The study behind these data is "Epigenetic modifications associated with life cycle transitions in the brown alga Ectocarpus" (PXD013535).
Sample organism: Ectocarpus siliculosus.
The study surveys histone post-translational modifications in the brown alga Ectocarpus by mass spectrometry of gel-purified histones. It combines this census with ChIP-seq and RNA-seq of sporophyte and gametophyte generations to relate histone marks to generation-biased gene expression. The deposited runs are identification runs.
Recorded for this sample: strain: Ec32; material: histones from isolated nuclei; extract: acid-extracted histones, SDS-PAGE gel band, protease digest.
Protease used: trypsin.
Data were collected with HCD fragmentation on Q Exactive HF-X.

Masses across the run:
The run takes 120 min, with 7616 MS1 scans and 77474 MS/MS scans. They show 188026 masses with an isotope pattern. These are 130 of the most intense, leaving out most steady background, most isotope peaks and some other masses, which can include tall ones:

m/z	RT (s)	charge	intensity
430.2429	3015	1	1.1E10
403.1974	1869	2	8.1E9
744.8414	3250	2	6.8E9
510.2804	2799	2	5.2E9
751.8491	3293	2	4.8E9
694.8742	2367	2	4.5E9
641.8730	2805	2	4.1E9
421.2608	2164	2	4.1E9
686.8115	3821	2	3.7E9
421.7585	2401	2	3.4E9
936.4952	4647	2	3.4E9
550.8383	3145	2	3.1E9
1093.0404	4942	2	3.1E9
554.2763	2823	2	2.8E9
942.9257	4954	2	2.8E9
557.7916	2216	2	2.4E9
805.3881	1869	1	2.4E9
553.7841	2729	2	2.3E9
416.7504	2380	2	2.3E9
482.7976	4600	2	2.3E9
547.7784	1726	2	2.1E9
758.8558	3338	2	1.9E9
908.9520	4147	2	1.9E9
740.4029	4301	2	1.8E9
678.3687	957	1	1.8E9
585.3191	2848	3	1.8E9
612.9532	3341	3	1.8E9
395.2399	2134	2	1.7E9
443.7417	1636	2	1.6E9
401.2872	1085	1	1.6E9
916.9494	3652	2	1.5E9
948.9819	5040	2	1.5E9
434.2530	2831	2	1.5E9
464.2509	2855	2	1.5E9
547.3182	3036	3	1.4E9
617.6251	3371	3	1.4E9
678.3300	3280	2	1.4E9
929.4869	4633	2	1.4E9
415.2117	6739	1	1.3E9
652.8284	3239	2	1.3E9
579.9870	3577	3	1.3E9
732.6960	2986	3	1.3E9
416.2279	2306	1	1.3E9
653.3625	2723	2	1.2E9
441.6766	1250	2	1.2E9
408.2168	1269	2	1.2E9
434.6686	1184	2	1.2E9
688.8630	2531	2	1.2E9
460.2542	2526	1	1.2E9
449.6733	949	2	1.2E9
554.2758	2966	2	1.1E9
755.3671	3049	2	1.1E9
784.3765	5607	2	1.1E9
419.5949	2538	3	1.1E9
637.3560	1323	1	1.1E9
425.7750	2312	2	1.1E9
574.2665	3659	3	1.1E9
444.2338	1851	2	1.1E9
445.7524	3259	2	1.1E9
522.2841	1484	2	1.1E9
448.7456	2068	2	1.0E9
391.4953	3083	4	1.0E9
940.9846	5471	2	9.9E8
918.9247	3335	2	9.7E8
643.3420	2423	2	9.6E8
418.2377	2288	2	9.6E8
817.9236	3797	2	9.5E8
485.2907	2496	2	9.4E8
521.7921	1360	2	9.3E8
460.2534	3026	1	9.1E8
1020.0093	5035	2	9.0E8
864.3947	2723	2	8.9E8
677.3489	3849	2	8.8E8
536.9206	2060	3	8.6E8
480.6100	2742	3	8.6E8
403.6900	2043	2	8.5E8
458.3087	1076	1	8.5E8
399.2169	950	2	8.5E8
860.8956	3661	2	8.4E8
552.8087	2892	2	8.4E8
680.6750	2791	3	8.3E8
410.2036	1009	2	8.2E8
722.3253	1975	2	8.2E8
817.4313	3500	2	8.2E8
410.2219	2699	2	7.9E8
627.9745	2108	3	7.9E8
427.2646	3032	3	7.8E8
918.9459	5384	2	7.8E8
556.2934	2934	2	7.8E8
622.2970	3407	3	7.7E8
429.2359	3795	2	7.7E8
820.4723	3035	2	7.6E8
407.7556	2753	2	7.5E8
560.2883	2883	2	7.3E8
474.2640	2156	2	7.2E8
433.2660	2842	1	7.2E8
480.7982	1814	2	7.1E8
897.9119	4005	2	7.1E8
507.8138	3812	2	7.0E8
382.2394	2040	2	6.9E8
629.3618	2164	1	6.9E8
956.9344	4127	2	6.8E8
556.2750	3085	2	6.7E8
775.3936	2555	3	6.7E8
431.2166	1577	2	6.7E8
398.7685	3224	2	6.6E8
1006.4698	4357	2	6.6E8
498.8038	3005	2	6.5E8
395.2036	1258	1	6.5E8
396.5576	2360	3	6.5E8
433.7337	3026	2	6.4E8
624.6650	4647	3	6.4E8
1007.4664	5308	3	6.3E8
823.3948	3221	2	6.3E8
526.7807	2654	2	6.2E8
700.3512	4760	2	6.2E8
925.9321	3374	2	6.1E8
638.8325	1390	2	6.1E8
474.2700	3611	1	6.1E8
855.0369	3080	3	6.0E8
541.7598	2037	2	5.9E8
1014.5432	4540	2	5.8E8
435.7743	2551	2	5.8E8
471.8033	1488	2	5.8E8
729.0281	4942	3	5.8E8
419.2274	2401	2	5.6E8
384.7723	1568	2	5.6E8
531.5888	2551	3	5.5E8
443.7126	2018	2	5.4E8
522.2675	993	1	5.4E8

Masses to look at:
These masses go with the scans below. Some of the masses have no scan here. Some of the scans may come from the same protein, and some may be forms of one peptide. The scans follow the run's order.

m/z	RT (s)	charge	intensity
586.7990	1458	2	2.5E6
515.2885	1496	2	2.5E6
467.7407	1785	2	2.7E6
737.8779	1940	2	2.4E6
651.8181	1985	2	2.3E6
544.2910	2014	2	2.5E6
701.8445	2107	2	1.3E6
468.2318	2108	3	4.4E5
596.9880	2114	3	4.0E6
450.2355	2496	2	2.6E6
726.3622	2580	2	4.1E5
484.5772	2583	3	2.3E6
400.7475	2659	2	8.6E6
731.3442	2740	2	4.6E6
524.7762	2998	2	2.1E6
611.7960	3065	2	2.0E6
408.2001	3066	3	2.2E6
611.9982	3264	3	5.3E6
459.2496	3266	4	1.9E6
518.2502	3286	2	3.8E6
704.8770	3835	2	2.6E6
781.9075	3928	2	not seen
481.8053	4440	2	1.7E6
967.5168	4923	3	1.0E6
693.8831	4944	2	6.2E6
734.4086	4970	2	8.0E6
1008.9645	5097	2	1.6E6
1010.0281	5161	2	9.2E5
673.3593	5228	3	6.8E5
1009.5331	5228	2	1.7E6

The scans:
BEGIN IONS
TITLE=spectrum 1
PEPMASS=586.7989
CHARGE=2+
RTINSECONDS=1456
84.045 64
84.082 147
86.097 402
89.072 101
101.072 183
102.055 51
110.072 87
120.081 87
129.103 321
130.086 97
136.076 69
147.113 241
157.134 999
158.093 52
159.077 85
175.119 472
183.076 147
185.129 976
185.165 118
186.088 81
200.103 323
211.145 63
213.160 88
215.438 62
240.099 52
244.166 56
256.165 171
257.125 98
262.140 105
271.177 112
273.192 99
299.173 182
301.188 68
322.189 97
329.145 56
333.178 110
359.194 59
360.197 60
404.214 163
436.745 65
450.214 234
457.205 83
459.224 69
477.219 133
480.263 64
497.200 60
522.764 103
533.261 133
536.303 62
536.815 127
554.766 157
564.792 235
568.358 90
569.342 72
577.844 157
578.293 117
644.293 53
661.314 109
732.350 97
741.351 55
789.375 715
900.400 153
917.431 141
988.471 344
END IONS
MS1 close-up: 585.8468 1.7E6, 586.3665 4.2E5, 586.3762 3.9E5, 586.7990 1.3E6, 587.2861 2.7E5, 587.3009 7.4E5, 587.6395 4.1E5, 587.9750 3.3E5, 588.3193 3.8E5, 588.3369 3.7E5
Peaks accounted for: {"147.11": "y1", "262.14": "y2", "333.18": "y3", "404.21": "y4", "533.26": "y5", "661.31": "y6", "732.35": "y7", "789.38": "y8", "917.43": "y9", "459.22": "y9²⁺", "988.47": "y10", "185.13": "b2", "256.17": "b3", "129.10": "y1-H2O", "130.09": "y1-NH3", "644.29": "y6-NH3", "900.40": "y9-NH3", "450.21": "y9-H2O²⁺", "157.13": "a2", "158.09": "QG-CO internal", "186.09": "QG internal", "200.10": "AQ internal", "257.13": "AQG internal", "329.15": "AQE internal", "84.05": "imm(E-H2O)", "84.08": "imm(K-NH3)", "86.10": "imm(L/I)", "101.07": "imm(Q)", "102.06": "imm(E)"}
Sequence: ALAQGAQEAADK [firm, 99%]
From: Uncharacterized protein (Esi_0058_0012, D7G4Q7)

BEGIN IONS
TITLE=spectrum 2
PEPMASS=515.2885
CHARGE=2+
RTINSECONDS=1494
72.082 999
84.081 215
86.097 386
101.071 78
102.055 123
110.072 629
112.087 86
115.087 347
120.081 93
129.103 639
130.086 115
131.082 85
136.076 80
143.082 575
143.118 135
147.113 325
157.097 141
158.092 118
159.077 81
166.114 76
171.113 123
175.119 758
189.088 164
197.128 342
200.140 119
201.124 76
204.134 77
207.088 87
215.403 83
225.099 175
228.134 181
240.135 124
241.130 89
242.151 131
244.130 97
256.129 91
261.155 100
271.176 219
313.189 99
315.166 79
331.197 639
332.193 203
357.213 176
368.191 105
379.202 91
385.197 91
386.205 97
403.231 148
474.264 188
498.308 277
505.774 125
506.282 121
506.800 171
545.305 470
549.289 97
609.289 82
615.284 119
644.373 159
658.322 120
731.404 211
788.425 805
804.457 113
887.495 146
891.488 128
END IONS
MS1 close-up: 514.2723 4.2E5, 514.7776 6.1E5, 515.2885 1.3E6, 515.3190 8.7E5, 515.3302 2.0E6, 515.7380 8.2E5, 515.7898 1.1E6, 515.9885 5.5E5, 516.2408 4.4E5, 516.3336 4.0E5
Peaks accounted for: {"147.11": "y1", "332.19": "y3", "403.23": "y4", "474.26": "y5", "545.31": "y6", "644.37": "y7", "731.40": "y8", "788.43": "y9", "887.50": "y10", "143.08": "b2", "242.15": "b3", "386.21": "b5", "129.10": "y1-H2O", "130.09": "y1-NH3", "315.17": "y3-NH3", "368.19": "b5-H2O", "115.09": "a2", "506.28": "precursor-H2O²⁺", "228.13": "AVG internal", "244.13": "VGS internal", "313.19": "VAAA internal", "72.08": "imm(V)", "84.08": "imm(K-NH3)", "101.07": "imm(Q)"}
Sequence: AAVGSVAAAGQK [firm, 99%]
From: Uncharacterized protein (Esi_0058_0012, D7G4Q7)

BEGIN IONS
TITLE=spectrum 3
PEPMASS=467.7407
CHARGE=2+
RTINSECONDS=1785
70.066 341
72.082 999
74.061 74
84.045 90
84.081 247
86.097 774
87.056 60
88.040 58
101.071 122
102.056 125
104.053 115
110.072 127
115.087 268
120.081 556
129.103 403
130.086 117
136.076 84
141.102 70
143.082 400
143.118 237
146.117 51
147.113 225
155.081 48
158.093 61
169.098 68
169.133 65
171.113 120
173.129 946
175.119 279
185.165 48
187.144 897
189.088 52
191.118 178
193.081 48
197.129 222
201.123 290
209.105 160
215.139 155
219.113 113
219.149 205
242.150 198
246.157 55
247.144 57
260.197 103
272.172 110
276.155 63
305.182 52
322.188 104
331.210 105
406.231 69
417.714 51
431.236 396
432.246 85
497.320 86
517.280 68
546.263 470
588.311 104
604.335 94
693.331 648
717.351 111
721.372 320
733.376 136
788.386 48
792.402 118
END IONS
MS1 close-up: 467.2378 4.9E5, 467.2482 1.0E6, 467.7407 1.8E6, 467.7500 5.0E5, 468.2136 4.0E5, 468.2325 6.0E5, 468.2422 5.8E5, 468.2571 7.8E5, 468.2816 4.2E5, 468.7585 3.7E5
Peaks accounted for: {"175.12": "y1", "246.16": "y2", "431.24": "y4", "546.26": "y5", "693.33": "y6", "792.40": "y7", "143.08": "b2", "242.15": "b3", "158.09": "y1-NH3", "115.09": "a2", "72.08": "imm(V)", "84.05": "imm(Q-NH3)", "88.04": "imm(D)", "101.07": "imm(Q)", "120.08": "imm(F)"}
Sequence: AAVFDGQAR [good, 95%]
From: Uncharacterized protein (Esi_0058_0012, D7G4Q7)

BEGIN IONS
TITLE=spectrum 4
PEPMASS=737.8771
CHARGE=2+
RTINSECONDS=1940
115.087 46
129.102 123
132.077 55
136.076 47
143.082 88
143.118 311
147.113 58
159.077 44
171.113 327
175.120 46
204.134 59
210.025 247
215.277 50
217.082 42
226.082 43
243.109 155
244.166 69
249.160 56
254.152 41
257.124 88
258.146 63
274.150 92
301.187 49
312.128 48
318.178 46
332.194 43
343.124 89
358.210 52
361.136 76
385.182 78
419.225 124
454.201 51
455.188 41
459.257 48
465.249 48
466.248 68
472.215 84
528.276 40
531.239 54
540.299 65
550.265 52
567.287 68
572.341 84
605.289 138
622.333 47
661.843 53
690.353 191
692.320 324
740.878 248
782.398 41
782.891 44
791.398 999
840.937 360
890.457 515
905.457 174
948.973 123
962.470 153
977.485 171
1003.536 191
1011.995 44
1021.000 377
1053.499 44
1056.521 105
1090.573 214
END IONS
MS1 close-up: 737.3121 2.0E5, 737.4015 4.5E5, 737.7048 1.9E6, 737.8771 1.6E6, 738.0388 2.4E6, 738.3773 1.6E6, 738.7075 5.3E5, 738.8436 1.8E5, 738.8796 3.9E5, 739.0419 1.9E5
Peaks accounted for: {"147.11": "y1", "204.13": "y2", "332.19": "y4", "419.23": "y5", "605.29": "y7", "692.32": "y8", "890.46": "y10", "1003.54": "y11", "1090.57": "y12", "143.08": "b2", "257.12": "b3", "385.18": "b4", "472.22": "b5", "129.10": "y1-H2O", "258.15": "y3-NH3", "531.24": "y6-NH3", "454.20": "b5-H2O", "455.19": "b5-NH3", "567.29": "b6-H2O", "115.09": "a2", "217.08": "ES internal", "243.11": "NQ internal", "361.14": "SGES internal"}
Sequence: AANQSIVVSGESGAGK [firm, 99%]
From: Uncharacterized protein (Esi_0058_0012, D7G4Q7)
Further peaks fit a co-eluting peptide: VASGSEVTTGGGEHRVDITGGPK/3 at m/z 737.70, with b2 171.11, y2 244.17, y3 301.19, y4 358.21, y5 459.26, y6 572.34

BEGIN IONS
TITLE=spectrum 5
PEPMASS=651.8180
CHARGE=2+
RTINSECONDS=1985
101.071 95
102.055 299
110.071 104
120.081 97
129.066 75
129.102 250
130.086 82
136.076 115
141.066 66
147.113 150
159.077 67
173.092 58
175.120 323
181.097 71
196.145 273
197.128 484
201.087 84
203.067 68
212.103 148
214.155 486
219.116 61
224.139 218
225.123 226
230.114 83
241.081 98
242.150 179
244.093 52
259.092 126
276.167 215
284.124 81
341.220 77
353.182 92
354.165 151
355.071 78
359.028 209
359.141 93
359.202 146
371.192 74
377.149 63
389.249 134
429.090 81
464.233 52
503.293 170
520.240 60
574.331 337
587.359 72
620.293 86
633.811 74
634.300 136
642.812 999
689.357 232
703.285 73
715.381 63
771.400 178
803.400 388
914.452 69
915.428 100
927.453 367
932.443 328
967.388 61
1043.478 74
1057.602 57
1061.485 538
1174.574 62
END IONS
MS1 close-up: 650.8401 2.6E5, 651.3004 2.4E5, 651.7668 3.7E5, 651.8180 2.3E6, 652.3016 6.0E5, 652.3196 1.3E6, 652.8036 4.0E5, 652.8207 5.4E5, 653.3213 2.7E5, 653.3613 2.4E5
Peaks accounted for: {"175.12": "y1", "276.17": "y2", "389.25": "y3", "503.29": "y4", "574.33": "y5", "689.36": "y6", "803.40": "y7", "932.44": "y8", "1061.49": "y9", "1174.57": "y10", "242.15": "b2", "371.19": "b3", "1043.48": "y9-H2O", "224.14": "b2-H2O", "225.12": "b2-NH3", "353.18": "b3-H2O", "354.17": "b3-NH3", "101.07": "a1", "214.16": "a2", "642.81": "precursor-H2O²⁺", "241.08": "EE-H2O internal", "244.09": "EN internal", "259.09": "EE internal", "102.06": "imm(E)"}
Sequence: QLEENDANLTR [firm, 99%]
From: Uncharacterized protein (Esi_0058_0012, D7G4Q7)

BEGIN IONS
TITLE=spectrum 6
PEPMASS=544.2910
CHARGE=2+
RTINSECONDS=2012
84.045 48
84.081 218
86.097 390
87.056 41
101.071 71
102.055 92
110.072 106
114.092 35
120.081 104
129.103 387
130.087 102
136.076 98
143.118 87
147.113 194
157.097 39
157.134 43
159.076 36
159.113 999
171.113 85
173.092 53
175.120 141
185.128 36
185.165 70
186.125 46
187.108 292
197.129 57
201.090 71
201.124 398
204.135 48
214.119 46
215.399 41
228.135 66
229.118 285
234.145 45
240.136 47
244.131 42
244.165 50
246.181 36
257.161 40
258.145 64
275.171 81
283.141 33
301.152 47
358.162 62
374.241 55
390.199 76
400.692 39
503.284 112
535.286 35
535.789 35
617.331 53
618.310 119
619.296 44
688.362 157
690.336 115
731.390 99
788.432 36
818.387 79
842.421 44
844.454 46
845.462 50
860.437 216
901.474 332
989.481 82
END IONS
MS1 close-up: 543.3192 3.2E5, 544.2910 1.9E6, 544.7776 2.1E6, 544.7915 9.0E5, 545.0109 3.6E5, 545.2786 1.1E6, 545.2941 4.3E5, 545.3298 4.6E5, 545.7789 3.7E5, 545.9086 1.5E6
Peaks accounted for: {"147.11": "y1", "275.17": "y2", "390.20": "y3", "503.28": "y4", "617.33": "y5", "688.36": "y6", "844.45": "y8", "901.47": "y9", "187.11": "b2", "244.13": "b3", "301.15": "b4", "129.10": "y1-H2O", "130.09": "y1-NH3", "257.16": "y2-H2O", "258.15": "y2-NH3", "283.14": "b4-H2O", "159.11": "a2", "535.29": "precursor-H2O²⁺", "143.12": "VA-CO internal", "157.10": "VG internal", "171.11": "VA internal", "214.12": "VGG internal", "228.14": "NL internal", "84.05": "imm(Q-NH3)", "84.08": "imm(K-NH3)", "86.10": "imm(L/I)", "87.06": "imm(N)", "101.07": "imm(Q)", "535.79": "precursor-H2O²⁺ M+1", "845.46": "y8 M+1"}
Sequence: SVGGVANLDQK [firm, 99%]
From: a variant or close relative of Uncharacterized protein (Esi_0058_0012, D7G4Q7)
Further peaks fit a co-eluting peptide: VEEIDEGAVK/2 at m/z 544.78, with b2 229.12, y2 246.18, b3 358.16, y4 374.24, y6 618.31, y7 731.39, y8 860.44, y9 989.48

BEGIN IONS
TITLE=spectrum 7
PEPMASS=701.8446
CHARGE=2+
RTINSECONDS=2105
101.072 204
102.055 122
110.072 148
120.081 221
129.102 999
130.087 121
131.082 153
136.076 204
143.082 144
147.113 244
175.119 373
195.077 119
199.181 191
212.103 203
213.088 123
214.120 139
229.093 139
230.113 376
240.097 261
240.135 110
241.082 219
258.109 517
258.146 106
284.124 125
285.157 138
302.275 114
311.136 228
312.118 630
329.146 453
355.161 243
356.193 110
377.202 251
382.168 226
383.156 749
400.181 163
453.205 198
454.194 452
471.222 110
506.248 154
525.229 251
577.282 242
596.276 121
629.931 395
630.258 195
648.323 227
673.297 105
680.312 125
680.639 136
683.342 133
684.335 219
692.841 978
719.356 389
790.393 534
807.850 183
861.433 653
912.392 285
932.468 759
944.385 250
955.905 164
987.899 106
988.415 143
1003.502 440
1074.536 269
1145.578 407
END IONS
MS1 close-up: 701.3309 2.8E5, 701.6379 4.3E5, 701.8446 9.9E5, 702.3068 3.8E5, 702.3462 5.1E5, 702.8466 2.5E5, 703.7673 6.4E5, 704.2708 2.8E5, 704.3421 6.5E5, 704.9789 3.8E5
Peaks accounted for: {"147.11": "y1", "377.20": "y3", "506.25": "y4", "577.28": "y5", "648.32": "y6", "719.36": "y7", "790.39": "y8", "861.43": "y9", "932.47": "y10", "1003.50": "y11", "1074.54": "y12", "1145.58": "y13", "258.11": "b2", "329.15": "b3", "400.18": "b4", "471.22": "b5", "684.34": "b8", "129.10": "y1-H2O", "130.09": "y1-NH3", "258.15": "y2-H2O", "240.10": "b2-H2O", "241.08": "b2-NH3", "311.14": "b3-H2O", "312.12": "b3-NH3", "382.17": "b4-H2O", "383.16": "b4-NH3", "453.21": "b5-H2O", "454.19": "b5-NH3", "525.23": "b6-NH3", "596.28": "b7-NH3", "101.07": "a1", "230.11": "a2", "692.84": "precursor-H2O²⁺", "143.08": "AA internal", "214.12": "AAA internal", "285.16": "AAAA internal", "102.06": "imm(E)"}
Sequence: QEAAAAAAAAAETEK [firm, 99%]
From: Uncharacterized protein (Esi_0058_0012, D7G4Q7)

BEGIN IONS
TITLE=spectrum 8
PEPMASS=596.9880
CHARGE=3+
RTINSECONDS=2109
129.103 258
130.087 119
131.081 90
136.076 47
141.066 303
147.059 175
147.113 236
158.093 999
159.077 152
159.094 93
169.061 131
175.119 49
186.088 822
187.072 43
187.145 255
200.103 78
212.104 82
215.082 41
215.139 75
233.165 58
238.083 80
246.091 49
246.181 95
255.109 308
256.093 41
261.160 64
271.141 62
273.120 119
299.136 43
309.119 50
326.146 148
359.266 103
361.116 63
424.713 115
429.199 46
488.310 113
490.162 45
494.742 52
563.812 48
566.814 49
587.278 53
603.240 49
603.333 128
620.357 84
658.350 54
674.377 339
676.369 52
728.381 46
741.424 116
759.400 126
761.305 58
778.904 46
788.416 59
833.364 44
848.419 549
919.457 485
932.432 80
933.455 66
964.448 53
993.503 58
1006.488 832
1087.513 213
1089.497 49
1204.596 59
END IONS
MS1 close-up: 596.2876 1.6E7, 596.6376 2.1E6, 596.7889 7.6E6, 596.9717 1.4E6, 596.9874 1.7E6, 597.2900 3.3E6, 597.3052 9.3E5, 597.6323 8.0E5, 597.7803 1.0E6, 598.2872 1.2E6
Peaks accounted for: {"147.11": "y1", "1204.60": "y11", "215.14": "b2", "129.10": "y1-H2O", "130.09": "y1-NH3", "778.90": "y14-H2O²⁺", "187.15": "a2"}
Sequence: TLELKPHSTTAFTNTK [tentative, 60%]
From: Uncharacterized protein (Esi_0058_0012, D7G4Q7), if the peptide is right

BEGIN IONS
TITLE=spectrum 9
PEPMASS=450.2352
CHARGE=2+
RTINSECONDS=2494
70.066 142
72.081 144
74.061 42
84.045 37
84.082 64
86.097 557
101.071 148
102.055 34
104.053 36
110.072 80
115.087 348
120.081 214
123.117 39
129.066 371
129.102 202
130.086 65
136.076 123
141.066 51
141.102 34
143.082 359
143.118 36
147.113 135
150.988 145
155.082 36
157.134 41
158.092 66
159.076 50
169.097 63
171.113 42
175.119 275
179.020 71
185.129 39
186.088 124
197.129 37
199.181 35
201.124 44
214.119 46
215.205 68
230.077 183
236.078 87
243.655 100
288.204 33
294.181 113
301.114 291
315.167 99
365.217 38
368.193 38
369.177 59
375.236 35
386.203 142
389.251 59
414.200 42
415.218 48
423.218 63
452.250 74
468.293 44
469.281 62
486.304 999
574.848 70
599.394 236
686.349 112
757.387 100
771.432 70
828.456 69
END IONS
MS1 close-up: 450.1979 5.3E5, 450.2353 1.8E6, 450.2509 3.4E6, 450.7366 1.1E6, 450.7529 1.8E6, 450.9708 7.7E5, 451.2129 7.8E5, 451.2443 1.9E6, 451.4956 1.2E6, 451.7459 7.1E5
Peaks accounted for: {"147.11": "y1", "294.18": "y2", "365.22": "y3", "452.25": "y4", "686.35": "y6", "757.39": "y7", "143.08": "b2", "214.12": "b3", "129.10": "y1-H2O", "130.09": "y1-NH3", "115.09": "a2", "84.08": "imm(K-NH3)", "120.08": "imm(F)"}
Sequence: AAASFSAFK [firm, 99%]
From: Uncharacterized protein (Esi_0058_0012, D7G4Q7)

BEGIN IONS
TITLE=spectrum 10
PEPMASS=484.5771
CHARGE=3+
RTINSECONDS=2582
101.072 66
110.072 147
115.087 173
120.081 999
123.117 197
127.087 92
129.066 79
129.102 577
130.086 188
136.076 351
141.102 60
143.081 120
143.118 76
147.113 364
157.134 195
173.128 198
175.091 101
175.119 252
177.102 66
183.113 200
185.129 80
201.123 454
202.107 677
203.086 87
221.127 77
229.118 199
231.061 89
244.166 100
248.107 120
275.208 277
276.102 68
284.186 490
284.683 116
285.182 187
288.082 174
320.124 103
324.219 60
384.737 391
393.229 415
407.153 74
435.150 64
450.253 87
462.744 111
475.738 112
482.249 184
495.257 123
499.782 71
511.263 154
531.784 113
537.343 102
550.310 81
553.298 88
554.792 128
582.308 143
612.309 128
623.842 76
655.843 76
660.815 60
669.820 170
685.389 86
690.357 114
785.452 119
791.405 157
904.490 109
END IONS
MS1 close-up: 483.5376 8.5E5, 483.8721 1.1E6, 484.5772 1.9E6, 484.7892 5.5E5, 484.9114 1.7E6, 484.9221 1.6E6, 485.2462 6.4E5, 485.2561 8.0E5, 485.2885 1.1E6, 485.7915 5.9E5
Peaks accounted for: {"147.11": "y1", "275.21": "y2", "553.30": "y4", "690.36": "y5", "791.41": "y6", "904.49": "y7", "554.79": "y9²⁺", "612.31": "y10²⁺", "669.82": "y11²⁺", "229.12": "b2", "129.10": "y1-H2O", "130.09": "y1-NH3", "660.82": "y11-H2O²⁺", "201.12": "a2", "288.08": "DDG internal", "320.12": "DGF internal", "435.15": "DDGF internal", "110.07": "imm(H)", "120.08": "imm(F)", "136.08": "imm(Y)"}
Sequence: LDDGFLTHYDKK [firm, 99%]
From: Uncharacterized protein (Esi_0058_0012, D7G4Q7)

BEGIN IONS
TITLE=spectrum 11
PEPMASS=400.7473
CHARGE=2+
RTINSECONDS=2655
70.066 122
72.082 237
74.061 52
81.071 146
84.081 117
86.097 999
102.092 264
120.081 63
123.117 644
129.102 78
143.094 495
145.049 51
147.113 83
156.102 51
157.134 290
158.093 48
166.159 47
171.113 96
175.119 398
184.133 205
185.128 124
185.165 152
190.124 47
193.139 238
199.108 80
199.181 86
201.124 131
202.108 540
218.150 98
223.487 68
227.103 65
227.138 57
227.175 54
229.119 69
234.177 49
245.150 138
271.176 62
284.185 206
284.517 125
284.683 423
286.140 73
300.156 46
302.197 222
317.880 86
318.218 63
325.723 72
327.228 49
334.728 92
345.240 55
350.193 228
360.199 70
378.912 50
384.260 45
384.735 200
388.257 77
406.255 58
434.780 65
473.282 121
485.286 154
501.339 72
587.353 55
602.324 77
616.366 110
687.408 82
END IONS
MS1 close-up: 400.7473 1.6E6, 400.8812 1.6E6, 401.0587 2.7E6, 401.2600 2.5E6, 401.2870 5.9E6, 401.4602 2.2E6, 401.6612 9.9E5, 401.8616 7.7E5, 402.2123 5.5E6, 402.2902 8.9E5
Peaks accounted for: {"147.11": "y1", "218.15": "y2", "388.26": "y4", "501.34": "y5", "616.37": "y6", "687.41": "y7", "185.13": "b2", "300.16": "b3", "129.10": "y1-H2O", "201.12": "y2-NH3", "157.13": "a2", "286.14": "DLG internal", "84.08": "imm(K-NH3)", "86.10": "imm(L/I)"}
Sequence: LADLGLAK [firm, 99%]
From: Uncharacterized protein (Esi_0094_0056, D7G915)

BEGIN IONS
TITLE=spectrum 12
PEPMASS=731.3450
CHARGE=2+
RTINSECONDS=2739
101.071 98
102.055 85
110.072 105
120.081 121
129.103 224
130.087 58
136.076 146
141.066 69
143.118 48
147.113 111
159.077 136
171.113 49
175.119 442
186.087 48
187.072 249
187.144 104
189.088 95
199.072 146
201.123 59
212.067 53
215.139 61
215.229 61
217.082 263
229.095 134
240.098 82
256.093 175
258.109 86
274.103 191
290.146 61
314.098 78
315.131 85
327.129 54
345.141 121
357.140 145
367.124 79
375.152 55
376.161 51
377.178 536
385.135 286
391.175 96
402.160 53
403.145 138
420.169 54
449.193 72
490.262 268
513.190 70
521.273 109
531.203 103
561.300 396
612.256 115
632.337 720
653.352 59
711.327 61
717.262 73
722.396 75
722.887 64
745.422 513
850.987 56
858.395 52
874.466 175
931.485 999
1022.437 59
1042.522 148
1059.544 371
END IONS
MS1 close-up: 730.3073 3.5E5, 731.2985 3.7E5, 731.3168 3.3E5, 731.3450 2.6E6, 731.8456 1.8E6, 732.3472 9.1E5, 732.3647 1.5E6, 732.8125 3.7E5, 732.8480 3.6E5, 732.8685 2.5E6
Peaks accounted for: {"175.12": "y1", "290.15": "y2", "377.18": "y3", "490.26": "y4", "561.30": "y5", "632.34": "y6", "745.42": "y7", "874.47": "y8", "931.49": "y9", "1059.54": "y10", "187.07": "b2", "274.10": "b3", "403.15": "b4", "531.20": "b5", "717.26": "b7", "1042.52": "y10-NH3", "521.27": "y10-H2O²⁺", "256.09": "b3-H2O", "385.14": "b4-H2O", "513.19": "b5-H2O", "159.08": "a2", "375.15": "a4", "186.09": "QG internal", "189.09": "SE-CO internal", "199.07": "SE-H2O internal", "201.12": "IS internal", "217.08": "SE internal", "240.10": "EQ-H2O internal", "258.11": "EQ internal", "315.13": "EQG internal", "327.13": "SEQ-H2O internal", "345.14": "SEQ internal", "402.16": "SEQG internal", "101.07": "imm(Q)", "102.06": "imm(E)"}
Sequence: ADSEQGEIAAISDR [firm, 99%]
From: Uncharacterized protein (Esi_0058_0012, D7G4Q7)

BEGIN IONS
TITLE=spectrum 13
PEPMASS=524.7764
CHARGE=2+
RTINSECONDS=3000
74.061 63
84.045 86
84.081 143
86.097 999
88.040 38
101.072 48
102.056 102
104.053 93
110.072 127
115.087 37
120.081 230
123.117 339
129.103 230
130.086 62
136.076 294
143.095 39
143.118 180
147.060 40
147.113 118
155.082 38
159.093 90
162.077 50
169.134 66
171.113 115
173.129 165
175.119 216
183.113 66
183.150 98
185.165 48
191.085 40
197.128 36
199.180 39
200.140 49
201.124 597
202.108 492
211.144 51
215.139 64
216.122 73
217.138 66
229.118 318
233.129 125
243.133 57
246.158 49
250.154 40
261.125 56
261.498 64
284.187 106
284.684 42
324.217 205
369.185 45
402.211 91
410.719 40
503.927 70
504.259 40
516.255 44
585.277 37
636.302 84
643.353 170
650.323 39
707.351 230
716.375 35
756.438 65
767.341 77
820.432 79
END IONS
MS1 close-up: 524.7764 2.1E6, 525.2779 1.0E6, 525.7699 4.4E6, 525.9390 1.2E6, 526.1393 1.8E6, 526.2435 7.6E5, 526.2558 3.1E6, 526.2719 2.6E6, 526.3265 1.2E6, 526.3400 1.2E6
Peaks accounted for: {"175.12": "y1", "650.32": "y5", "707.35": "y6", "820.43": "y7", "410.72": "y7²⁺", "229.12": "b2", "643.35": "y6-CH4SO", "756.44": "y7-CH4SO", "402.21": "y7-NH3²⁺", "88.04": "a1", "201.12": "a2", "516.26": "precursor-NH3²⁺", "84.05": "imm(Q-NH3)", "86.10": "imm(L/I)", "101.07": "imm(Q)", "104.05": "imm(M)"}
Sequence: DLLGSQM(+15.99)IR [firm, 98%]
From: Uncharacterized protein (Esi_0058_0012, D7G4Q7)

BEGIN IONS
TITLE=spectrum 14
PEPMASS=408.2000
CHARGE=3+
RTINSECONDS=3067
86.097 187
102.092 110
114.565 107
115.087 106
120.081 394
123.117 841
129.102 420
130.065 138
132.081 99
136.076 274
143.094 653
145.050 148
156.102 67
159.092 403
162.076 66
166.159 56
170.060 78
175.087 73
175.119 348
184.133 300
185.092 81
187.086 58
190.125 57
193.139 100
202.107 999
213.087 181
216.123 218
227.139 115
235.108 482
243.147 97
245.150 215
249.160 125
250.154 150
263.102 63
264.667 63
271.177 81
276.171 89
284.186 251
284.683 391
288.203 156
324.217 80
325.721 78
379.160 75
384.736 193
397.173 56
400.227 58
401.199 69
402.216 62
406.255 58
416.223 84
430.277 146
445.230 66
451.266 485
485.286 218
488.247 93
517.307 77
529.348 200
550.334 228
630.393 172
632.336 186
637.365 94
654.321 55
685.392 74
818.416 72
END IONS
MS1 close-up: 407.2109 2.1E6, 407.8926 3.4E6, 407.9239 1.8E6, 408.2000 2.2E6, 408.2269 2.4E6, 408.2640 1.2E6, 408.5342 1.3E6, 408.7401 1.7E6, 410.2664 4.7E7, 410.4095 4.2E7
Peaks accounted for: {"175.12": "y1", "517.31": "y4", "632.34": "y5", "818.42": "y6", "445.23": "y7²⁺", "263.10": "b2", "250.15": "y4-H2O²⁺", "401.20": "y6-NH3²⁺", "235.11": "a2", "120.08": "imm(F)", "159.09": "imm(W)"}
Sequence: DFAAWDDVKR [firm, 99%]
From: Uncharacterized protein (Esi_0094_0056, D7G915)
Further peaks fit a co-eluting peptide: FKPDPSVYLR/3 at m/z 407.89, with b2 276.17, y2 288.20, y3 451.27, b4 488.25, y4 550.33, y5 637.37

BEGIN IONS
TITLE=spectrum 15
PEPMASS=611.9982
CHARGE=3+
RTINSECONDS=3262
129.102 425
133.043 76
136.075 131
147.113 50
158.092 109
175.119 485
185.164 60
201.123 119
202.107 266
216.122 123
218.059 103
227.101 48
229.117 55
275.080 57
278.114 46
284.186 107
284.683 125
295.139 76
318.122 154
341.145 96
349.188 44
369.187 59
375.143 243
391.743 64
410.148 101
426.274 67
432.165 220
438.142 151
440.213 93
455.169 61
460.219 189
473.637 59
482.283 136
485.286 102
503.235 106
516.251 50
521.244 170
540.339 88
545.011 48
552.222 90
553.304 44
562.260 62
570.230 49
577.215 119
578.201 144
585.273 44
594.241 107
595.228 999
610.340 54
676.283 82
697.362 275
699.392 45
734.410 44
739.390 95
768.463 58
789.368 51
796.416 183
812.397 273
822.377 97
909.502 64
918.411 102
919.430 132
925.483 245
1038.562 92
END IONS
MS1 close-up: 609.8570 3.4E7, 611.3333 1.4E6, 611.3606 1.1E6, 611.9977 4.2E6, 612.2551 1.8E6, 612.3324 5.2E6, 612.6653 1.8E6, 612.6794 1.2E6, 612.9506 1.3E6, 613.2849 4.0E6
Peaks accounted for: {"175.12": "y1", "482.28": "y4", "610.34": "y5", "349.19": "y6²⁺", "812.40": "y7", "925.48": "y8", "1038.56": "y9", "739.39": "y13²⁺", "229.12": "b2", "796.42": "b7", "909.50": "b8", "158.09": "y1-NH3", "201.12": "a2", "341.15": "PEN internal", "440.21": "PENV internal"}
Sequence: DLKPENVLLDSQGHIR [firm, 99%]
From: Uncharacterized protein (Esi_0094_0056, D7G915)

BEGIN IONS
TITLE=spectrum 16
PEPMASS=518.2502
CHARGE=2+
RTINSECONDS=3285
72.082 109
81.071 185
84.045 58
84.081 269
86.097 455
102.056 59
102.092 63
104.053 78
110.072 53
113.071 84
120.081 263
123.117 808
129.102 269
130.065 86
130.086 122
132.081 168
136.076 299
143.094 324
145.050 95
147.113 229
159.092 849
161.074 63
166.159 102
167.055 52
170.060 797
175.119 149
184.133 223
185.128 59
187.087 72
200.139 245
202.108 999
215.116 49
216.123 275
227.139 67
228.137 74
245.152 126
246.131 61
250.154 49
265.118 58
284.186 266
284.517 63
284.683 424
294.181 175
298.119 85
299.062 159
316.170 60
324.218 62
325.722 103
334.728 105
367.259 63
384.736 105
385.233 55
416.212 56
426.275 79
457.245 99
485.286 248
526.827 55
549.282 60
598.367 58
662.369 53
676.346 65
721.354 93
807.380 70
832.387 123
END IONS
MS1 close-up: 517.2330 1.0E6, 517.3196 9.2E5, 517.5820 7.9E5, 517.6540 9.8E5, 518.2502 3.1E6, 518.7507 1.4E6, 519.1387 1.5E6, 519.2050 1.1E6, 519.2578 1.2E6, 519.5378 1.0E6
Peaks accounted for: {"147.11": "y1", "294.18": "y2", "457.25": "y3", "721.35": "y5", "129.10": "y1-H2O", "130.09": "y1-NH3", "832.39": "y6-NH3", "416.21": "y6-H2O²⁺", "298.12": "b2-NH3", "84.05": "imm(Q-NH3)", "84.08": "imm(K-NH3)", "120.08": "imm(F)", "136.08": "imm(Y)", "159.09": "imm(W)"}
Sequence: WQTYYFK [firm, 99%]
From: Uncharacterized protein (Esi_0058_0012, D7G4Q7)

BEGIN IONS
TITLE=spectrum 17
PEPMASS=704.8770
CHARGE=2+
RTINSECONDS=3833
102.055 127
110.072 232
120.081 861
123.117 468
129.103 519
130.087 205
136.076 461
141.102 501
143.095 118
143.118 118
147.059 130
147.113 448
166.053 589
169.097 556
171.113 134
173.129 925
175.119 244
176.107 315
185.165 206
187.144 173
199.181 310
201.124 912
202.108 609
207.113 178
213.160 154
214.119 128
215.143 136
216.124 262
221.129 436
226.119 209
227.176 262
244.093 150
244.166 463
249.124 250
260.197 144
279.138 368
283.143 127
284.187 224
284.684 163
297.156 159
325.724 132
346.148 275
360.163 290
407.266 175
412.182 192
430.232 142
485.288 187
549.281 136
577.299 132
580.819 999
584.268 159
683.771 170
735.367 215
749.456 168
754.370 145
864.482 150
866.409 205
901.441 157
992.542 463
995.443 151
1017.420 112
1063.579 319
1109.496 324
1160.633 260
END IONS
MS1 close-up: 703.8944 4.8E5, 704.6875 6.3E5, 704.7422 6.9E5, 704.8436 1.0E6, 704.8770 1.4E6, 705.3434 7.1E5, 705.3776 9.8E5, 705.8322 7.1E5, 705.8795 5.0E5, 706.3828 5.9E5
Peaks accounted for: {"147.11": "y1", "260.20": "y2", "407.27": "y3", "749.46": "y7", "864.48": "y8", "992.54": "y10", "1063.58": "y11", "1160.63": "y12", "580.82": "y12²⁺", "249.12": "b2", "129.10": "y1-H2O", "130.09": "y1-NH3", "221.13": "a2", "226.12": "PAG internal", "244.09": "GAD internal", "297.16": "PAGA internal", "412.18": "PAGAD internal", "120.08": "imm(F)"}
Sequence: FTPAGADSGVVFIK [firm, 99%]
From: Uncharacterized protein (Esi_0058_0012, D7G4Q7)

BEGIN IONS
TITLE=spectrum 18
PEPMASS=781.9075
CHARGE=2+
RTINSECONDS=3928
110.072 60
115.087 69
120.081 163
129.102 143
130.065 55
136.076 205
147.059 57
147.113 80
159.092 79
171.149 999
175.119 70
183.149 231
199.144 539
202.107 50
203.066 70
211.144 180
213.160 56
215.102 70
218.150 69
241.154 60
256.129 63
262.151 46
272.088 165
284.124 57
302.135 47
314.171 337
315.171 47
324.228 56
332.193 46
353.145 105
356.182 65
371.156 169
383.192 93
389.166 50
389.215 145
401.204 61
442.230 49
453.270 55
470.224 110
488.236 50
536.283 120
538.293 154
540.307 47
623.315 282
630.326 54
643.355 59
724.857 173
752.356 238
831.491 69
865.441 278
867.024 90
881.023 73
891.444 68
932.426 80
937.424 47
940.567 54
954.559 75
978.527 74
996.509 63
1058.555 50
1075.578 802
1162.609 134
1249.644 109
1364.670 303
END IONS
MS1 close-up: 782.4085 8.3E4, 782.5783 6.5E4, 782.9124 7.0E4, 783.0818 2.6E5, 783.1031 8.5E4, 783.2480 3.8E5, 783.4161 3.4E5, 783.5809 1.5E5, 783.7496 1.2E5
Peaks accounted for: {"147.11": "y1", "218.15": "y2", "332.19": "y3", "389.22": "y4", "536.28": "y5", "623.32": "y6", "752.36": "y7", "865.44": "y8", "978.53": "y9", "1075.58": "y10", "538.29": "y10²⁺", "1162.61": "y11", "1249.64": "y12", "1364.67": "y13", "199.14": "b2", "314.17": "b3", "401.20": "b4", "488.24": "b5", "129.10": "y1-H2O", "1058.56": "y10-NH3", "383.19": "b4-H2O", "470.22": "b5-H2O", "171.15": "a2", "183.15": "PI-CO internal", "203.07": "DS internal", "211.14": "PI internal", "215.10": "VD internal", "284.12": "VDS-H2O internal", "302.14": "VDS internal", "324.23": "PIL internal", "389.17": "VDSS internal", "453.27": "PILE internal", "540.31": "PILES internal", "120.08": "imm(F)"}
Sequence: VVDSSPILESFGNAK [firm, 99%]
From: Uncharacterized protein (Esi_0058_0012, D7G4Q7)

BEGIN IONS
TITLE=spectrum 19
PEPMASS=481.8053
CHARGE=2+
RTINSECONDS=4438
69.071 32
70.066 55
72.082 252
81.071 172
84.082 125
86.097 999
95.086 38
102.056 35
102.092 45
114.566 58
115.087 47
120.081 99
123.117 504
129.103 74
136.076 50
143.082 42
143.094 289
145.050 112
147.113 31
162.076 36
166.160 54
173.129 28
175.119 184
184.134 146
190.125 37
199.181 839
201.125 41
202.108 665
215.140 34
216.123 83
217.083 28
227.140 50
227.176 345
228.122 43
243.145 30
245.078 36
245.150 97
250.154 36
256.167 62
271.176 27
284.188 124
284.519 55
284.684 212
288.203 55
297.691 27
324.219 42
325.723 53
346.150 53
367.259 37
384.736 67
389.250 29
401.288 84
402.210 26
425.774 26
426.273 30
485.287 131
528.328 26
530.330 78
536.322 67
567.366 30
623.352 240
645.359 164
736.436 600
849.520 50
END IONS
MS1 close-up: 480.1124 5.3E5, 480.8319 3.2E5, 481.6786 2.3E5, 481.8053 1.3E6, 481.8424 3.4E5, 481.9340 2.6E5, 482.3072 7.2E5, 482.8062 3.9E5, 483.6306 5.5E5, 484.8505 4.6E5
Peaks accounted for: {"175.12": "y1", "389.25": "y3", "536.32": "y4", "623.35": "y5", "736.44": "y6", "849.52": "y7", "227.18": "b2", "199.18": "a2", "173.13": "LS-CO internal", "201.13": "LS internal", "215.14": "LT internal", "86.10": "imm(L/I)", "120.08": "imm(F)"}
Sequence: IILSFLTR [good, 95%]
From: a variant or close relative of Uncharacterized protein (Esi_0058_0012, D7G4Q7)

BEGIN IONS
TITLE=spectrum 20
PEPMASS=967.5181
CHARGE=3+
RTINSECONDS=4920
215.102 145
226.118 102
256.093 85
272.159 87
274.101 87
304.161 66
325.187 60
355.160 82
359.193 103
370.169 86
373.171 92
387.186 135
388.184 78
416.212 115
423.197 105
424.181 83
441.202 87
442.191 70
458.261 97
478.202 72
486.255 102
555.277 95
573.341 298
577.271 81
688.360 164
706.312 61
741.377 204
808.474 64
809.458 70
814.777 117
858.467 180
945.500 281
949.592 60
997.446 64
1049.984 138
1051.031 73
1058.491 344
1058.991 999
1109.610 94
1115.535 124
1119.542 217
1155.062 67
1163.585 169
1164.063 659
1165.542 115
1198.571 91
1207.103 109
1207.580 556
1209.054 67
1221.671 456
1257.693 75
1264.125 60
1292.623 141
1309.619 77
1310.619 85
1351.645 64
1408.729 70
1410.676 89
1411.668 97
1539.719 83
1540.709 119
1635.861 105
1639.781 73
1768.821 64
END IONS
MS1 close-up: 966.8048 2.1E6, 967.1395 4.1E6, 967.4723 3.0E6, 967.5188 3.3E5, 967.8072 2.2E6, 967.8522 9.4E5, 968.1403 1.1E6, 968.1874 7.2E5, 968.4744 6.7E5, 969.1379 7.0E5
Peaks accounted for: {"1408.73": "y13", "1635.86": "y16", "1221.67": "y23²⁺", "388.18": "b5", "370.17": "b5-H2O", "441.20": "b6-H2O"}
Sequence: AAGSTAPQVQQLLGAVDEDKIGTYAIGVK [tentative, 60%]
From: Uncharacterized protein (Esi_0058_0012, D7G4Q7), if the peptide is right

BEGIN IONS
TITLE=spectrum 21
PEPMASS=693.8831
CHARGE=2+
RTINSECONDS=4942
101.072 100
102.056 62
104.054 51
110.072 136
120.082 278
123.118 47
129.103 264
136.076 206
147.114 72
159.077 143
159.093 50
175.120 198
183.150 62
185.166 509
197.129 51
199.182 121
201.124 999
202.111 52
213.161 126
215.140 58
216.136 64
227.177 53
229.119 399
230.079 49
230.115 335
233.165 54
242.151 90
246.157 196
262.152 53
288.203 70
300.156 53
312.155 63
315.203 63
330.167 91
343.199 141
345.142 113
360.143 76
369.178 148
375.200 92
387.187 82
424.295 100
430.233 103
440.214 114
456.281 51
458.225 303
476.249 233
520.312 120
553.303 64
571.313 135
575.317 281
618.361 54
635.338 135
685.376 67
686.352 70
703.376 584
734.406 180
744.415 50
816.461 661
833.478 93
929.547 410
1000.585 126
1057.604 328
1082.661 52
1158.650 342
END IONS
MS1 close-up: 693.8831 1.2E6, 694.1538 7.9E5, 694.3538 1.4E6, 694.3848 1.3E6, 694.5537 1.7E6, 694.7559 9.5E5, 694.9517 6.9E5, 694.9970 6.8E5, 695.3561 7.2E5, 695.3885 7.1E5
Peaks accounted for: {"175.12": "y1", "246.16": "y2", "375.20": "y3", "476.25": "y4", "575.32": "y5", "703.38": "y6", "816.46": "y7", "929.55": "y8", "1000.59": "y9", "1057.60": "y10", "1158.65": "y11", "229.12": "b2", "330.17": "b3", "387.19": "b4", "458.23": "b5", "571.31": "b6", "686.35": "y6-NH3", "312.16": "b3-H2O", "369.18": "b4-H2O", "440.21": "b5-H2O", "553.30": "b6-H2O", "201.12": "a2", "430.23": "a5", "685.38": "precursor-NH3²⁺", "159.08": "TG internal", "197.13": "IT-H2O internal", "199.18": "LL-CO internal", "215.14": "IT internal", "227.18": "LL internal", "230.12": "TGA internal", "242.15": "LQ internal", "343.20": "ITGA internal", "101.07": "imm(Q)", "102.06": "imm(E)"}
Sequence: DITGALLQVTEAR [firm, 99%]
From: Uncharacterized protein (Esi_0094_0056, D7G915)
Further peaks fit a co-eluting peptide: VINDNFGIKEALMTTVHAMTATQM(+15.99)VVDGTSKK/5 at m/z 694.15, with y1 147.11, b2 213.16, y5 520.31, y6 635.34, y7 734.41, y8 833.48

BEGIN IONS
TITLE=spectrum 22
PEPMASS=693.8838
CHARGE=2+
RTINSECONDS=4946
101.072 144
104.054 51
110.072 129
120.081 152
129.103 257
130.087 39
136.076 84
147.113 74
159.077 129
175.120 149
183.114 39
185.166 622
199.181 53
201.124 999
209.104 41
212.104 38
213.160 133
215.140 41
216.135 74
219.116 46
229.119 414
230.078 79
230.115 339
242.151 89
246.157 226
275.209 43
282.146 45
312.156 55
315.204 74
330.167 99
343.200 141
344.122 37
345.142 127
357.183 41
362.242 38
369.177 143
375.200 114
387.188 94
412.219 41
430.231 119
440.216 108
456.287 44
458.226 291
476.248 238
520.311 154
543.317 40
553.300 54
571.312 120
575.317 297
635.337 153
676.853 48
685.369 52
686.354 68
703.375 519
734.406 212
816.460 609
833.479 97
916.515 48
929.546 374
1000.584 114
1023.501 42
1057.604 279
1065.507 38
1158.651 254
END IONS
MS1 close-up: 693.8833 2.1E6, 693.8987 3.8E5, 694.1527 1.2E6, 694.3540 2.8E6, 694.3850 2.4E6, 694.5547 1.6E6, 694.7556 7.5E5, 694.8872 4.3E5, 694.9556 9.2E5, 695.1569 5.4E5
Same precursor as scan 21 and at about the same time. The peaks in common include that scan's y4, y5, y6, y7, y8, y9, y10 and y11.
Peaks accounted for: {"175.12": "y1", "246.16": "y2", "375.20": "y3", "476.25": "y4", "575.32": "y5", "703.38": "y6", "816.46": "y7", "929.55": "y8", "1000.58": "y9", "1057.60": "y10", "1158.65": "y11", "229.12": "b2", "330.17": "b3", "387.19": "b4", "458.23": "b5", "571.31": "b6", "686.35": "y6-NH3", "312.16": "b3-H2O", "369.18": "b4-H2O", "440.22": "b5-H2O", "553.30": "b6-H2O", "201.12": "a2", "430.23": "a5", "543.32": "a6", "685.37": "precursor-NH3²⁺", "159.08": "TG internal", "212.10": "TGA-H2O internal", "215.14": "IT internal", "230.12": "TGA internal", "242.15": "LQ internal", "343.20": "ITGA internal", "101.07": "imm(Q)"}
Sequence: DITGALLQVTEAR [firm, 99%]
From: Uncharacterized protein (Esi_0094_0056, D7G915)
Further peaks fit a co-eluting peptide: VINDNFGIKEALMTTVHAMTATQM(+15.99)VVDGTSKK/5 at m/z 694.15, with y1 147.11, b2 213.16, y2 275.21, y3 362.24, y5 520.31, y6 635.34, y7 734.41, y8 833.48

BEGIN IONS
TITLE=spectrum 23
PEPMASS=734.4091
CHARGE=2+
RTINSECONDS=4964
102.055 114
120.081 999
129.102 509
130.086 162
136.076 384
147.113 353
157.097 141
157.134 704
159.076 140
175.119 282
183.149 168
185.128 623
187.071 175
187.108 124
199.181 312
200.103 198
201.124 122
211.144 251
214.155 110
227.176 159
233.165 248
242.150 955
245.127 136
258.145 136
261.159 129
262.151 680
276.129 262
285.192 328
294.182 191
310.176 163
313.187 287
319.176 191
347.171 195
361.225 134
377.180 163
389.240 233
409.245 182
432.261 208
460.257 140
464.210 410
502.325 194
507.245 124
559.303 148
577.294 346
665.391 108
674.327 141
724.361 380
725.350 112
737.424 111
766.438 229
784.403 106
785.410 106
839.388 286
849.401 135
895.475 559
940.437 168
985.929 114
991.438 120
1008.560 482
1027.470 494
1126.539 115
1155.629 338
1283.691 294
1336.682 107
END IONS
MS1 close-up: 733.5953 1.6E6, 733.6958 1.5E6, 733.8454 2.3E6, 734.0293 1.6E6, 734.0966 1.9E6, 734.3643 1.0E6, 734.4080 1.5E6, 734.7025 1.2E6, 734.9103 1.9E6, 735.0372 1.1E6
Peaks accounted for: {"147.11": "y1", "389.24": "y3", "502.33": "y4", "665.39": "y5", "766.44": "y6", "895.48": "y7", "1008.56": "y8", "1155.63": "y9", "1283.69": "y11", "185.13": "b2", "242.15": "b3", "313.19": "b4", "460.26": "b5", "129.10": "y1-H2O", "130.09": "y1-NH3", "258.15": "y2-H2O", "785.41": "b8-H2O", "157.13": "a2", "214.16": "a3", "285.19": "a4", "432.26": "a5", "199.18": "LL-CO internal", "200.10": "AGA internal", "227.18": "LL internal", "233.17": "FI-CO internal", "261.16": "FI internal", "347.17": "AGAF internal", "507.25": "IETY internal", "102.06": "imm(E)", "120.08": "imm(F)", "136.08": "imm(Y)"}
Sequence: LAGAFIETYLLEK [firm, 99%]
From: Uncharacterized protein (Esi_0058_0012, D7G4Q7)

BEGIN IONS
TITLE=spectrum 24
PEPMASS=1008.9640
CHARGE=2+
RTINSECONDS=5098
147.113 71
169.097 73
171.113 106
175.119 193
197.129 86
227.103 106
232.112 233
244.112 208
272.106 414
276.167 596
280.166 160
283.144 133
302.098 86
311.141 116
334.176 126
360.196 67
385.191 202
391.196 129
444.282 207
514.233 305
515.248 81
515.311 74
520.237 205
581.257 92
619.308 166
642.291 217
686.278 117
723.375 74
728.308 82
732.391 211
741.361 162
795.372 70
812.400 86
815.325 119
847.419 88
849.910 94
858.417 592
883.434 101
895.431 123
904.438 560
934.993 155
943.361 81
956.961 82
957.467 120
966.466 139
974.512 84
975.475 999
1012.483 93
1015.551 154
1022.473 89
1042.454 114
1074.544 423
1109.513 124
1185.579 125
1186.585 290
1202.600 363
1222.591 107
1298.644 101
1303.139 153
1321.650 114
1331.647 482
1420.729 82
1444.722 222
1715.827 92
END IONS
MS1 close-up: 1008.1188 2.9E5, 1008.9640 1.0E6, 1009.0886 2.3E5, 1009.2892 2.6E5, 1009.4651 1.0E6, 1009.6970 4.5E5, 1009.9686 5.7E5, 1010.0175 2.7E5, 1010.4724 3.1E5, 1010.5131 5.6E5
Peaks accounted for: {"175.12": "y1", "276.17": "y2", "391.20": "y3", "520.24": "y4", "619.31": "y5", "732.39": "y6", "847.42": "y7", "904.44": "y8", "975.48": "y9", "1074.54": "y10", "1202.60": "y11", "1331.65": "y12", "1444.72": "y13", "1715.83": "y15", "858.42": "y15²⁺", "302.10": "b3", "686.28": "b6", "815.33": "b7", "1042.45": "b9", "957.47": "y9-H2O", "1185.58": "y11-NH3", "849.91": "y15-NH3²⁺", "171.11": "VA internal", "227.10": "EP internal", "244.11": "PC(+71.04)-CO internal", "272.11": "PC(+71.04) internal", "385.19": "PC(+71.04)L internal", "514.23": "EPC(+71.04)L internal", "642.29": "PC(+71.04)LEQ internal", "741.36": "PC(+71.04)LEQV internal"}
Sequence: DGEPC(+71.04)LEQVAGDIVEDTR [fair, 75%]
From: Uncharacterized protein (Esi_0058_0012, D7G4Q7), if the peptide is right

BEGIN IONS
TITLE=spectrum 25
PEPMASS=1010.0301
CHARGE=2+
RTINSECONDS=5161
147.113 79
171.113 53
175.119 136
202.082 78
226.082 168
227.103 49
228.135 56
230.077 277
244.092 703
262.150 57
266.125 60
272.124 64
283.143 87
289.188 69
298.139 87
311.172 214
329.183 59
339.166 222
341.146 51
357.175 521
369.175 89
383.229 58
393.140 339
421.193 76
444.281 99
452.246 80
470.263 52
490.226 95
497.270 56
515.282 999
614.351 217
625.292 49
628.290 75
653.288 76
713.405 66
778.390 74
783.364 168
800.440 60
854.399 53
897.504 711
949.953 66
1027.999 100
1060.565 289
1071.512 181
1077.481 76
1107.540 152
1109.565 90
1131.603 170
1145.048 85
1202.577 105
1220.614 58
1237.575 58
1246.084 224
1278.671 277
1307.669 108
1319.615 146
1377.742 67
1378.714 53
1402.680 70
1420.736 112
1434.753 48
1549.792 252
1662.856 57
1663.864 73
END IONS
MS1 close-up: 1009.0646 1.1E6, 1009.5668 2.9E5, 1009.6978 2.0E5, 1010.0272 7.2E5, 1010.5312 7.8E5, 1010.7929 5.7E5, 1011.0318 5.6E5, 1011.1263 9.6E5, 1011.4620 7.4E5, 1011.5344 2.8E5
Peaks accounted for: {"147.11": "y1", "289.19": "y3", "515.28": "y5", "614.35": "y6", "800.44": "y8", "897.50": "y9", "1060.57": "y10", "1131.60": "y11", "1278.67": "y12", "1377.74": "y13", "1434.75": "y14", "1549.79": "y15", "1662.86": "y16", "244.09": "b2", "357.18": "b3", "470.26": "b4", "497.27": "y5-H2O", "226.08": "b2-H2O", "339.17": "b3-H2O", "452.25": "b4-H2O", "1202.58": "b11-NH3", "329.18": "a3", "227.10": "PE internal", "228.14": "NI internal", "272.12": "N(+0.98)GV internal", "298.14": "PEA internal", "369.18": "PEAA internal", "383.23": "PSVV internal", "1663.86": "y16 M+1"}
Sequence: ENILN(+0.98)GVFAYPSVVPEAAK [firm, 99%]
From: Uncharacterized protein (Esi_0094_0056, D7G915)

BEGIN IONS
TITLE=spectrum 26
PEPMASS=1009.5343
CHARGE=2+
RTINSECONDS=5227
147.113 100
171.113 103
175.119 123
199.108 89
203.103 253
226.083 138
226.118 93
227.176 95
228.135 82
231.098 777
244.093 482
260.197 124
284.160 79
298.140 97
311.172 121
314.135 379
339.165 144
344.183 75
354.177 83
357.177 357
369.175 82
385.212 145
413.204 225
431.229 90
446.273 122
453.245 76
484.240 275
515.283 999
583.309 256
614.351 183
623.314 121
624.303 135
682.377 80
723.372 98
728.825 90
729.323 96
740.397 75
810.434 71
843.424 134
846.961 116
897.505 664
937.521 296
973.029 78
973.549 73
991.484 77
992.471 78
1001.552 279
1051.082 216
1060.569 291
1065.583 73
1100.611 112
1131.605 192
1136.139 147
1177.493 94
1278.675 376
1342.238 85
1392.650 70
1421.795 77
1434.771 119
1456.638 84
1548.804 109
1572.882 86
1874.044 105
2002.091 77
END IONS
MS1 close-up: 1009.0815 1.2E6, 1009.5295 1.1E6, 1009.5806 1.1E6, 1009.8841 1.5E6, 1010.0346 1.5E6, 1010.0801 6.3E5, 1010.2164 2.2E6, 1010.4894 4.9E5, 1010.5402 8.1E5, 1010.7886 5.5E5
Compared with scan 25, the neutral mass is about 0.99 Da lighter. Shared peaks include that scan's y1, y5, y6, y9, y10, y11, y12 and y14. Moved by the same mass: that scan's y15 to 1548.80.
Peaks accounted for: {"147.11": "y1", "515.28": "y5", "614.35": "y6", "897.51": "y9", "1060.57": "y10", "1131.61": "y11", "1278.68": "y12", "1434.77": "y14", "1548.80": "y15", "244.09": "b2", "357.18": "b3", "740.40": "b7", "226.08": "b2-H2O", "339.17": "b3-H2O", "623.31": "b6-H2O", "624.30": "b6-NH3", "723.37": "b7-NH3", "227.18": "IL internal", "228.14": "NI internal", "284.16": "PSV internal", "298.14": "PEA internal", "369.18": "PEAA internal"}
Sequence: ENILNGVFAYPSVVPEAAK [firm, 99%]
From: Uncharacterized protein (Esi_0094_0056, D7G915)
Further peaks fit a co-eluting peptide: TEIPTDVAVVGAPQQVVEKEYSIEAILK/3 at m/z 1009.55, with b2 231.10, y2 260.20, b3 344.18, y9 1065.58, y12 1421.80, y18 2002.09

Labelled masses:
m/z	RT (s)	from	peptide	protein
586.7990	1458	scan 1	ALAQGAQEAADK	Uncharacterized protein (D7G4Q7)
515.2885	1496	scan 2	AAVGSVAAAGQK	Uncharacterized protein (D7G4Q7)
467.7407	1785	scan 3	AAVFDGQAR	Uncharacterized protein (D7G4Q7)
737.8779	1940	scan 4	AANQSIVVSGESGAGK	Uncharacterized protein (D7G4Q7)
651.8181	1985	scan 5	QLEENDANLTR	Uncharacterized protein (D7G4Q7)
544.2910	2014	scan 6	SVGGVANLDQK	a variant or close relative of Uncharacterized protein (D7G4Q7)
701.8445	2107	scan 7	QEAAAAAAAAAETEK	Uncharacterized protein (D7G4Q7)
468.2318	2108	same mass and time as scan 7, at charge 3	QEAAAAAAAAAETEK	Uncharacterized protein (D7G4Q7)
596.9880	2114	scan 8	TLELKPHSTTAFTNTK (uncertain)	Uncharacterized protein (D7G4Q7), if the peptide is right
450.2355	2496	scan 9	AAASFSAFK	Uncharacterized protein (D7G4Q7)
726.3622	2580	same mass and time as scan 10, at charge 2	LDDGFLTHYDKK	Uncharacterized protein (D7G4Q7)
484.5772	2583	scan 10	LDDGFLTHYDKK	Uncharacterized protein (D7G4Q7)
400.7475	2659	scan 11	LADLGLAK	Uncharacterized protein (D7G915)
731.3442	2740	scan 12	ADSEQGEIAAISDR	Uncharacterized protein (D7G4Q7)
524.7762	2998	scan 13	DLLGSQM(+15.99)IR	Uncharacterized protein (D7G4Q7)
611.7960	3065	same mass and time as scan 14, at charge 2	DFAAWDDVKR	Uncharacterized protein (D7G915)
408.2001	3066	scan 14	DFAAWDDVKR	Uncharacterized protein (D7G915)
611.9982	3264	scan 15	DLKPENVLLDSQGHIR	Uncharacterized protein (D7G915)
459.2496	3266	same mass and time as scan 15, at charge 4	DLKPENVLLDSQGHIR	Uncharacterized protein (D7G915)
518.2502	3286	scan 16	WQTYYFK	Uncharacterized protein (D7G4Q7)
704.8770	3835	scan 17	FTPAGADSGVVFIK	Uncharacterized protein (D7G4Q7)
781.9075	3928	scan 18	VVDSSPILESFGNAK	Uncharacterized protein (D7G4Q7)
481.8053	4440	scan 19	IILSFLTR	a variant or close relative of Uncharacterized protein (D7G4Q7)
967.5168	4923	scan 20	AAGSTAPQVQQLLGAVDEDKIGTYAIGVK (uncertain)	Uncharacterized protein (D7G4Q7), if the peptide is right
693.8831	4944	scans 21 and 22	DITGALLQVTEAR	Uncharacterized protein (D7G915)
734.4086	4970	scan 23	LAGAFIETYLLEK	Uncharacterized protein (D7G4Q7)
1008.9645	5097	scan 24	DGEPC(+71.04)LEQVAGDIVEDTR (uncertain)	Uncharacterized protein (D7G4Q7), if the peptide is right
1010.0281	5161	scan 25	ENILN(+0.98)GVFAYPSVVPEAAK	Uncharacterized protein (D7G915)
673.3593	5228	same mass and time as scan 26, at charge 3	ENILNGVFAYPSVVPEAAK	Uncharacterized protein (D7G915)
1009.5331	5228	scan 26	ENILNGVFAYPSVVPEAAK	Uncharacterized protein (D7G915)

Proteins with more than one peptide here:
- Scans 1, 2, 3, 4, 5, 6, 7, 9, 10, 12, 13, 16, 17, 18, 19 and 23: 16 peptides of Uncharacterized protein (Esi_0058_0012, D7G4Q7) or of its close relatives. Scans 8, 20 and 24 may belong here too.
- Scans 11, 14, 15, 21, 22, 25 and 26: 5 peptides of Uncharacterized protein (Esi_0094_0056, D7G915). These scans cover residues 318-341, 405-436 and 443-452 of its 537 residues.